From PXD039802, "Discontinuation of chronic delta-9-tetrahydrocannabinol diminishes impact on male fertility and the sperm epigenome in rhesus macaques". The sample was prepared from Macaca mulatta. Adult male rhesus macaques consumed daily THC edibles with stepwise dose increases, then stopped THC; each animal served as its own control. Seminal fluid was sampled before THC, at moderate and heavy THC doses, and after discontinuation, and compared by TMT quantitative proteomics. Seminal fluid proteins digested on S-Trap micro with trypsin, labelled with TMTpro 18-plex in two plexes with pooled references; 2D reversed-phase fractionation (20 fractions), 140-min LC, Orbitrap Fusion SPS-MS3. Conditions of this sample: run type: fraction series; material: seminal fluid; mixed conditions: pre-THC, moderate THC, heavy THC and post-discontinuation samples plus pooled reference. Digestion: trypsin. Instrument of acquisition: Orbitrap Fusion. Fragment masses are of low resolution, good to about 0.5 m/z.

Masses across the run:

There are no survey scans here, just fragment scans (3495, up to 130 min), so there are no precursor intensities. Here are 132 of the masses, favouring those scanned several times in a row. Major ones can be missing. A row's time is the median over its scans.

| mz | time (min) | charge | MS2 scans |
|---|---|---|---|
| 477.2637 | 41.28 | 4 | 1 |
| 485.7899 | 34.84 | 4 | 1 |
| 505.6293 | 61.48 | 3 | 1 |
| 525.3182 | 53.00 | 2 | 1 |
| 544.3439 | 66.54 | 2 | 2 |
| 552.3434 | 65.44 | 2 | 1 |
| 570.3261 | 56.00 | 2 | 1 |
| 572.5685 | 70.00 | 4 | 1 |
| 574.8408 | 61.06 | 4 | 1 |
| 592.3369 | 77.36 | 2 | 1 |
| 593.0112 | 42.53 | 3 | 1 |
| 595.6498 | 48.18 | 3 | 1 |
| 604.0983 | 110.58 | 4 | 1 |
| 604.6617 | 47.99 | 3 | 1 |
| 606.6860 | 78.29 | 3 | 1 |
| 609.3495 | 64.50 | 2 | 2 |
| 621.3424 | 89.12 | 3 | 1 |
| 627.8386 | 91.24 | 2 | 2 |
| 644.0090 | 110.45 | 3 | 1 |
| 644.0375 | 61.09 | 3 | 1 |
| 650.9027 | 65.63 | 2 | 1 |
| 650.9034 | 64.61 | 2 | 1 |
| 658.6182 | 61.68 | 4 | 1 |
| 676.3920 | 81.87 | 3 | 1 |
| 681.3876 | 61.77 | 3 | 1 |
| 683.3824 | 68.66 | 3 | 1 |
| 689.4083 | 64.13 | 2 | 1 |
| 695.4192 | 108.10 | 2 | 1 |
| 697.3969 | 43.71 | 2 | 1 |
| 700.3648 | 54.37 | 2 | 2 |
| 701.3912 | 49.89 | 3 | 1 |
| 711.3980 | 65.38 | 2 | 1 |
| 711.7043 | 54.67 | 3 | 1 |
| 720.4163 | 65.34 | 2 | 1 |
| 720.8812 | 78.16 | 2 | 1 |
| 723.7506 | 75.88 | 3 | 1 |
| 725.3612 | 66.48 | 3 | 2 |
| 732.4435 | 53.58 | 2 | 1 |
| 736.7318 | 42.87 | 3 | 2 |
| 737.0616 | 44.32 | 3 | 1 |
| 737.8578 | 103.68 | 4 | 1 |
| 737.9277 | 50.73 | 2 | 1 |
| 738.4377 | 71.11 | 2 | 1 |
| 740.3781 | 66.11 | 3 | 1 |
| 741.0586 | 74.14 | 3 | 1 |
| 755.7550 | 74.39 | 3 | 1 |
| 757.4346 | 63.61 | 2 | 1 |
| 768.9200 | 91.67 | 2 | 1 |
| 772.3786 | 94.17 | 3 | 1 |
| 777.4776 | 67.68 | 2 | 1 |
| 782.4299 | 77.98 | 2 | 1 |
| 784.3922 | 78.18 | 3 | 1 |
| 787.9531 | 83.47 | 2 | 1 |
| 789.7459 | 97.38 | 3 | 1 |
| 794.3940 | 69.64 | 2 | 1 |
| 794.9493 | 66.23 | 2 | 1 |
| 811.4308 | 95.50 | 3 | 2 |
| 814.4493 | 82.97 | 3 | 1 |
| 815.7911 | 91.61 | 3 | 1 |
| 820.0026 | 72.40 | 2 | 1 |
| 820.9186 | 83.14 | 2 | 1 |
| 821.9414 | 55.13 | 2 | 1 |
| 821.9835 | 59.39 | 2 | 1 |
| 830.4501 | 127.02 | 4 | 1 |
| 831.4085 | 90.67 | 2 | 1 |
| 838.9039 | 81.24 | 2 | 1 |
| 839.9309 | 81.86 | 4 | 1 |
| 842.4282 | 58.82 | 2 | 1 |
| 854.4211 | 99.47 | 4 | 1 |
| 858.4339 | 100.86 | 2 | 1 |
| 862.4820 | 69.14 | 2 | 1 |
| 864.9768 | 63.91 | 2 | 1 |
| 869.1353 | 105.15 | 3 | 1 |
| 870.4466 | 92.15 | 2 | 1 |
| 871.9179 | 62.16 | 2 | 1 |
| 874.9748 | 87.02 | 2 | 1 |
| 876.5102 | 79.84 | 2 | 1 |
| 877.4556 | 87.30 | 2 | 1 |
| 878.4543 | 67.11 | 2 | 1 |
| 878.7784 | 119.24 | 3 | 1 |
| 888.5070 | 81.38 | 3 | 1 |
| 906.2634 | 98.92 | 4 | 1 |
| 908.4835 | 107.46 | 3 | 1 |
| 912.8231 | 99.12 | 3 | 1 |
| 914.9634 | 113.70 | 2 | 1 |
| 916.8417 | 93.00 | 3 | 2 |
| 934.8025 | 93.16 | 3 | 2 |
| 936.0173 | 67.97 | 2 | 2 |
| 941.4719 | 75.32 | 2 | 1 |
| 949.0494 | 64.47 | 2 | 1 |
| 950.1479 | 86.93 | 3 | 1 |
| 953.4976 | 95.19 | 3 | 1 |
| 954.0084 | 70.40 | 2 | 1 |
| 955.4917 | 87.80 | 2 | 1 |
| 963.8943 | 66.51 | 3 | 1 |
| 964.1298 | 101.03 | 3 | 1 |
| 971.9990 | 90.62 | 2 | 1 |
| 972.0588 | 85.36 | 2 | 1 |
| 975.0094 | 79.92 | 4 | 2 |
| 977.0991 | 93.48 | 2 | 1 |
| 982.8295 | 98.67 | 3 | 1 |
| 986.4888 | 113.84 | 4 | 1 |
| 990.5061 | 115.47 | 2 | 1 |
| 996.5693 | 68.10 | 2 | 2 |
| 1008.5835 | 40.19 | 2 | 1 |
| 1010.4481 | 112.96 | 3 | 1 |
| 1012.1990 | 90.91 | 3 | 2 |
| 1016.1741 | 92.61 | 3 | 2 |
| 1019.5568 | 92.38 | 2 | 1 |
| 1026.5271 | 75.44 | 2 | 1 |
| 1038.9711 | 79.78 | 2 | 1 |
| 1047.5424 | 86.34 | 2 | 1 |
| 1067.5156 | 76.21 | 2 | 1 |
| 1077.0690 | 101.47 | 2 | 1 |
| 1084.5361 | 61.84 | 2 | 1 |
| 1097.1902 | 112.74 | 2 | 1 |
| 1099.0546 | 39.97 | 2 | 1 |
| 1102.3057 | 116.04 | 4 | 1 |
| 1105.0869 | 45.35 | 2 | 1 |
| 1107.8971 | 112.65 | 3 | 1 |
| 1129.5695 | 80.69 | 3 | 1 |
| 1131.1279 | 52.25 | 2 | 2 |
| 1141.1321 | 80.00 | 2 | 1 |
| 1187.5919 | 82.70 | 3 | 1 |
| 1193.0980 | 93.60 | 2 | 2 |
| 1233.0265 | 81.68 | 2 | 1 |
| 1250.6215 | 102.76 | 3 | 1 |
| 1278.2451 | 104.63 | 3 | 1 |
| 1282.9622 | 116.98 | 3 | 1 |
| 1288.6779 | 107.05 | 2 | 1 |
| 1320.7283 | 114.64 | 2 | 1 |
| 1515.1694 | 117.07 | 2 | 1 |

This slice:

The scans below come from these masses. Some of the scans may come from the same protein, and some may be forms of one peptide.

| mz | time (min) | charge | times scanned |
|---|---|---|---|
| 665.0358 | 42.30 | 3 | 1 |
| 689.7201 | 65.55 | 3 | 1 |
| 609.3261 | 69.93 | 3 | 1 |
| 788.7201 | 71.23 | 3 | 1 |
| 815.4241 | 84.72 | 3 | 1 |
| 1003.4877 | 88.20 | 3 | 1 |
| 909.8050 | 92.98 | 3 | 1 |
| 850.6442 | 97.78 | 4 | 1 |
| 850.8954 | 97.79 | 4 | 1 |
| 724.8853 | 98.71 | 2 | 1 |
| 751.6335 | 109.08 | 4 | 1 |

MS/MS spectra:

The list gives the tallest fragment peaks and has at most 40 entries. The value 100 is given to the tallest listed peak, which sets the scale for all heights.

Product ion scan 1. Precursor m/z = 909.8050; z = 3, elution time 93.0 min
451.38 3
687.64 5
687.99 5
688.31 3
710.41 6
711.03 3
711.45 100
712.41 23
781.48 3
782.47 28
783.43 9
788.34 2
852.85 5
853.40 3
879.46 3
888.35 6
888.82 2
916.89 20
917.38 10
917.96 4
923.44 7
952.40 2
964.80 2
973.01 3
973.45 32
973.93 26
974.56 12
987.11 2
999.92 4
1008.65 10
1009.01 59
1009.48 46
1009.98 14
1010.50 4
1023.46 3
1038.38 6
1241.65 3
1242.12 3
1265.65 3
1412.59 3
Putative peptide: [TMTpro]-ADAM[Oxidation]TLDGGLM[Oxidation]YEAGLAPYK[TMTpro]
Match confidence: 0.99
Annotation:
ion	m/z
y1	451.38
y3	711.45
y3 iso1	712.41
y4	782.47
y4 iso1	783.43
b13(2+)	852.85
b14-18(2+)	879.46
b14(2+)	888.35
b15(2+)	916.89
b6	923.44
y6	952.40
b16(2+)	973.45
b17-18(2+)	999.92
b17(2+)	1009.01
y7	1023.46
b7	1038.38
b10	1265.65
b11	1412.59

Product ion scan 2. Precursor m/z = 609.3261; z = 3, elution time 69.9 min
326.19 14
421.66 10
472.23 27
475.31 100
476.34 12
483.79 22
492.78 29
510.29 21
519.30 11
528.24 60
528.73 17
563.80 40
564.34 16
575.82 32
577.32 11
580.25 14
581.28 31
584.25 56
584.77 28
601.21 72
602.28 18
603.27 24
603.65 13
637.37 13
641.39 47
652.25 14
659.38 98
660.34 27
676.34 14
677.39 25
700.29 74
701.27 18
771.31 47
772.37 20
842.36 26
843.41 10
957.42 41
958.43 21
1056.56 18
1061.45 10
Putative peptide: [TMTpro]-GIPSPLDAAVEC[Carbamidomethyl]HR
Match confidence: 0.99
Annotation:
ion	m/z
y7(2+)	421.66
y3	472.23
b2	475.31
b2 iso1	476.34
b7-18(2+)	483.79
b7(2+)	492.78
b8-18(2+)	519.30
b8(2+)	528.24
b9(2+)	563.80
y10(2+)	584.25
y4	601.21
y4 iso1	602.28
parent-18(3+)	603.27
b4-18	641.39
b4	659.38
b4 iso1	660.34
y12(2+)	676.34
y5	700.29
y5 iso1	701.27
y6	771.31
y6 iso1	772.37
y7	842.36
y7 iso1	843.41
y8	957.42
y8 iso1	958.43

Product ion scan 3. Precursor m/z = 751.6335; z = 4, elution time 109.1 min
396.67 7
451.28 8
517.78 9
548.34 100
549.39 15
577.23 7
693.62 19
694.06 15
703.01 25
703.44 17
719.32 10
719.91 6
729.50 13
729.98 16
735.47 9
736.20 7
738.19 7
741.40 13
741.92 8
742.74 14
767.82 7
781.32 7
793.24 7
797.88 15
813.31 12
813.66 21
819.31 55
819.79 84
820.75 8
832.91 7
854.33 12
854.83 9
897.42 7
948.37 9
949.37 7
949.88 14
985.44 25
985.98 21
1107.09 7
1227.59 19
Putative peptide: [TMTpro]-SREDMTEAEQIIFDHFSDPK[TMTpro]
Match confidence: 0.99
Annotation:
ion	m/z
b4(2+)	396.67
y1	451.28
y6(2+)	517.78
y2 or b2	548.34
b7(2+)	577.23
b15(3+)	703.01
y16(3+)	738.19
b10(2+)	741.40
b17(3+)	781.32
b11(2+)	797.88
y18(3+) or b18(3+)	819.31
b12(2+)	854.33
y5	897.42
b14(2+)	985.44

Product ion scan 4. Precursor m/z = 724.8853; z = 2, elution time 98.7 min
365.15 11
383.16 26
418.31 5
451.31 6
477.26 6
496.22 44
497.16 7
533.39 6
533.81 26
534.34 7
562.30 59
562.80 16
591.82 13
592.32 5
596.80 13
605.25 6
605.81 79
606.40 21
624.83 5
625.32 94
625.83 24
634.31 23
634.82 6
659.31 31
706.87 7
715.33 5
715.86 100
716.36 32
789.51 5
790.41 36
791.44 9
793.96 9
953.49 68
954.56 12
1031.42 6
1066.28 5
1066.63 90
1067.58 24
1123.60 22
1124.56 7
Putative peptide: [TMTpro]-IDSGLYLGSGY
Match confidence: 0.99
Annotation:
ion	m/z
y4-18	365.15
y4	383.16
b1	418.31
y5	496.22
y5 iso1	497.16
b2	533.39
a3	592.32
y6	659.31
parent-18(2+)	715.86
b5	790.41
b5 iso1	791.44
b6	953.49
b6 iso1	954.56
y10	1031.42
b7	1066.63
b7 iso1	1067.58
b8	1123.60
b8 iso1	1124.56

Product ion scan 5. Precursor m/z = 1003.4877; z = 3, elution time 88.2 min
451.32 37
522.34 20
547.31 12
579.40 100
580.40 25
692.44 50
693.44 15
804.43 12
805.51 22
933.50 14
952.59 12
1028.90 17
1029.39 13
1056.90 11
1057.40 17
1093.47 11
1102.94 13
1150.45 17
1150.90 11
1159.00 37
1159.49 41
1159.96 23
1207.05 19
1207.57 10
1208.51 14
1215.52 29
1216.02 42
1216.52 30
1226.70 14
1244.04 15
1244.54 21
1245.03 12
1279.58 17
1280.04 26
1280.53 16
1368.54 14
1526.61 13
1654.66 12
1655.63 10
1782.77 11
Putative peptide: [TMTpro]-LEAGEEC[Carbamidomethyl]DC[Carbamidomethyl]GTQQNC[Carbamidomethyl]FLLGAK[TMTpro]
Match confidence: 0.99
Annotation:
ion	m/z
y1	451.32
y2	522.34
b2	547.31
y3	579.40
y3 iso1	580.40
y4	692.44
y4 iso1	693.44
b5	804.43
y5	805.51
b6	933.50
y6	952.59
b15(2+)	1028.90
b7	1093.47
y16(2+) or b16(2+)	1102.94
b17-18(2+) or b17-17(2+)	1150.45
b17(2+)	1159.49
b8	1208.51
b18(2+)	1216.02
y8	1226.70
b19(2+)	1244.54
b20(2+)	1280.04
b9	1368.54
b11	1526.61
b12	1654.66
b12 iso1	1655.63
b13	1782.77

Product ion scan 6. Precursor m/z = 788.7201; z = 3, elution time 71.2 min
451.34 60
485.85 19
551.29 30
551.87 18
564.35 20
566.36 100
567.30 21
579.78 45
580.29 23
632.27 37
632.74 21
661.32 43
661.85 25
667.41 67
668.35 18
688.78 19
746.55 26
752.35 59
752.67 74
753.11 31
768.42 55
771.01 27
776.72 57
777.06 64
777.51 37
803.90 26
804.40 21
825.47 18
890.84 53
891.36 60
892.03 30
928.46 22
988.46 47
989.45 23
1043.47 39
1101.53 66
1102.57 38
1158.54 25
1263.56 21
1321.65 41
Putative peptide: [TMTpro]-C[Carbamidomethyl]VSSSYLGYDC[Carbamidomethyl]TTDK[TMTpro]
Match confidence: 0.99
Annotation:
ion	m/z
y1	451.34
b7(2+)	551.29
b2	564.35
y2	566.36
y2 iso1	567.30
b8(2+)	579.78
y8(2+)	632.27
b9(2+)	661.32
y3	667.41
y3 iso1	668.35
y9(2+)	688.78
y4	768.42
b5	825.47
b13-18(2+)	890.84
y5	928.46
b6	988.46
b6 iso1	989.45
y6	1043.47
b7	1101.53
b7 iso1	1102.57
b8	1158.54
y8	1263.56
b9	1321.65

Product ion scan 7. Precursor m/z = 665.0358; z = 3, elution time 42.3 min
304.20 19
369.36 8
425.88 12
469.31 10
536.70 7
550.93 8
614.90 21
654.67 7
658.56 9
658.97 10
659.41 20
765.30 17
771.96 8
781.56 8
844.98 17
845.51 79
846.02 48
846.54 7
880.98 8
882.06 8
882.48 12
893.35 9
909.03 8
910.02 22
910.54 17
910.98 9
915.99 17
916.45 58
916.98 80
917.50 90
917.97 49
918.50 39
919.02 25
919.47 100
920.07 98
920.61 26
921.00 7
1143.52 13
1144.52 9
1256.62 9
Putative peptide: [TMTpro]-C[Carbamidomethyl]APEMHLIQTGK[TMTpro]
Match confidence: 0.35
Close rivals: anything else (0.65)
Annotation:
ion	m/z
y4(2+)	369.36
y5(2+)	425.88
y7(2+)	550.93
parent-18(3+)	659.41
y11(2+)	765.30
b11(2+)	771.96
b5	893.35
b7	1143.52
b7 iso1	1144.52
b8	1256.62

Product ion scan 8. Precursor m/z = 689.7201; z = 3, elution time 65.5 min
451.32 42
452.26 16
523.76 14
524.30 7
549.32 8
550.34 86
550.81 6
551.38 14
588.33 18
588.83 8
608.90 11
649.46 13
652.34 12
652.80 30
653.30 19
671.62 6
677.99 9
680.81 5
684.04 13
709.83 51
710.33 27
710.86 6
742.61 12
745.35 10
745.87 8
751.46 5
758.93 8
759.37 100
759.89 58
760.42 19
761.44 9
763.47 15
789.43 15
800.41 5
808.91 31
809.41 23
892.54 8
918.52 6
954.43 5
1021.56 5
Putative peptide: [TMTpro]-SFLHEQEENVVK[TMTpro]
Match confidence: 0.99
Annotation:
ion	m/z
y1	451.32
y1 iso1	452.26
b6(2+)	523.76
y2	550.34
b7(2+)	588.33
y3	649.46
b3	652.34
b8(2+)	652.80
parent-18(3+)	684.04
b9(2+)	709.83
b10(2+)	759.37
y4	763.47
b4	789.43
b11(2+)	808.91
y5	892.54
b5	918.52
y6	1021.56

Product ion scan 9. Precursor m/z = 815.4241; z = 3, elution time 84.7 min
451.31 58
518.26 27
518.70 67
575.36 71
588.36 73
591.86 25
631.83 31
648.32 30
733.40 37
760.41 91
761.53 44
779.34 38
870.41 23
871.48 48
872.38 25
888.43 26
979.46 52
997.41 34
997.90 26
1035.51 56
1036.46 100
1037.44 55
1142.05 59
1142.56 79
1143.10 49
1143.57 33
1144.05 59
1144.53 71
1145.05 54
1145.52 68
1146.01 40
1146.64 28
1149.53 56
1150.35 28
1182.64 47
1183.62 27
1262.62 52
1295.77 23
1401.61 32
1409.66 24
Putative peptide: [TMTpro]-GEC[Carbamidomethyl]QAEGILFFQGDHK[TMTpro]
Match confidence: 0.99
Annotation:
ion	m/z
y1	451.31
y6(2+)	518.26
b8(2+)	575.36
y2	588.36
y7(2+)	591.86
b9(2+)	631.83
y8(2+)	648.32
y10(2+)	733.40
y4	760.41
y4 iso1	761.53
b4	779.34
y5-18	870.41
b13(2+)	871.48
y5	888.43
b6	979.46
b15(2+)	997.41
y6	1035.51
b7	1036.46
b7 iso1	1037.44
b8	1149.53
b8 iso1	1150.35
y7	1182.64
y7 iso1	1183.62
b9	1262.62
y8	1295.77
b10	1409.66

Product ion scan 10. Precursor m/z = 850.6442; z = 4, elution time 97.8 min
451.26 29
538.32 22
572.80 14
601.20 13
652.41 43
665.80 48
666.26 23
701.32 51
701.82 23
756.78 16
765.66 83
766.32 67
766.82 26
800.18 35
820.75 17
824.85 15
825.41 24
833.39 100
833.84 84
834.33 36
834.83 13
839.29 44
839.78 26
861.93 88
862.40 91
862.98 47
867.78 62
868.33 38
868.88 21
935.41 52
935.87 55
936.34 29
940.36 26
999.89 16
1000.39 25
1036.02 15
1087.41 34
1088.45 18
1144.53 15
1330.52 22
Putative peptide: [TMTpro]-QC[Carbamidomethyl]MDTFGGEAEFGPTEC[Carbamidomethyl]YSYLNSK[TMTpro]
Match confidence: 0.99
Annotation:
ion	m/z
y1	451.26
y2	538.32
b7(2+)	572.80
b8(2+)	601.20
y3	652.41
y11(2+)	833.39
b12(2+)	839.78
y12(2+)	862.40
b13(2+)	867.78
y13(2+)	935.87
b5	940.36
y14(2+)	1000.39
b6	1087.41
b6 iso1	1088.45
b7	1144.53
b9	1330.52

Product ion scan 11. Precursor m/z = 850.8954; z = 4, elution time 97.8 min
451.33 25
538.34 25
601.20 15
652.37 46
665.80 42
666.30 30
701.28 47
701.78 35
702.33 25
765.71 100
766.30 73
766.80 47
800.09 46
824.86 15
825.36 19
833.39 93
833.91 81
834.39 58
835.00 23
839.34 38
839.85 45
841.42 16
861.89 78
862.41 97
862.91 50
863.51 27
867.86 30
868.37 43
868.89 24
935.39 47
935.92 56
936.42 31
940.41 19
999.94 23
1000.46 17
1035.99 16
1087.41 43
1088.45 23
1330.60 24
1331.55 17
Putative peptide: [TMTpro]-QC[Carbamidomethyl]MDTFGGEAEFGPTEC[Carbamidomethyl]YSYLNSK[TMTpro] via the M+1 peak
Match confidence: 0.95
Annotation:
ion	m/z
y1	451.33
y2	538.34
b8(2+)	601.20
y3	652.37
y11(2+)	833.39
b12(2+)	839.85
y12(2+)	862.41
b13(2+)	868.37
y13(2+)	935.92
b5	940.41
y14(2+)	999.94
y15(2+)	1035.99
b6	1087.41
b6 iso1	1088.45
b9	1330.60
b9 iso1	1331.55

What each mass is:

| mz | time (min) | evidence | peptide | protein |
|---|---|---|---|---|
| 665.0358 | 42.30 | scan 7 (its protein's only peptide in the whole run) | [TMTpro]-C[Carbamidomethyl]APEMHLIQTGK[TMTpro] (only a guess) | RYR3, if the peptide is right (rests on one peptide) |
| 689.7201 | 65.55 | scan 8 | [TMTpro]-SFLHEQEENVVK[TMTpro] | IQGAP2 |
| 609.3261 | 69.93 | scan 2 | [TMTpro]-GIPSPLDAAVEC[Carbamidomethyl]HR | Hemopexin (G7NE15) |
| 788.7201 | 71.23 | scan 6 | [TMTpro]-C[Carbamidomethyl]VSSSYLGYDC[Carbamidomethyl]TTDK[TMTpro] | ADAM2 |
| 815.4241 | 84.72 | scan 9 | [TMTpro]-GEC[Carbamidomethyl]QAEGILFFQGDHK[TMTpro] | Hemopexin (G7NE15) |
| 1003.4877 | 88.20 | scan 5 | [TMTpro]-LEAGEEC[Carbamidomethyl]DC[Carbamidomethyl]GTQQNC[Carbamidomethyl]FLLGAK[TMTpro] | ADAM2 |
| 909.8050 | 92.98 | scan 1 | [TMTpro]-ADAM[Oxidation]TLDGGLM[Oxidation]YEAGLAPYK[TMTpro] | LTF |
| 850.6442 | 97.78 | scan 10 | [TMTpro]-QC[Carbamidomethyl]MDTFGGEAEFGPTEC[Carbamidomethyl]YSYLNSK[TMTpro] | ADAM2 |
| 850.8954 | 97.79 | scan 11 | [TMTpro]-QC[Carbamidomethyl]MDTFGGEAEFGPTEC[Carbamidomethyl]YSYLNSK[TMTpro] via the M+1 peak | ADAM2 |
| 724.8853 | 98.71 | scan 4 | [TMTpro]-IDSGLYLGSGY | LTF |
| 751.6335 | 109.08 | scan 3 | [TMTpro]-SREDMTEAEQIIFDHFSDPK[TMTpro] | PSME4 |

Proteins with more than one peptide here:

- Scans 1 and 4: 2 peptides of Lactotransferrin (LTF, F7BYZ5). These scans cover residues 73-92 and 370-380 of its 747 residues.
- Scans 2 and 9: 2 peptides of Hemopexin (EGK_06541, G7NE15). These scans cover residues 138-167 of its 462 residues.
- Scans 5, 6, 10 and 11: 3 peptides of Disintegrin and metalloproteinase domain-containing protein 2 (ADAM2, F7HJK0). These scans cover residues 392-412, 495-518 and 606-620 of its 735 residues.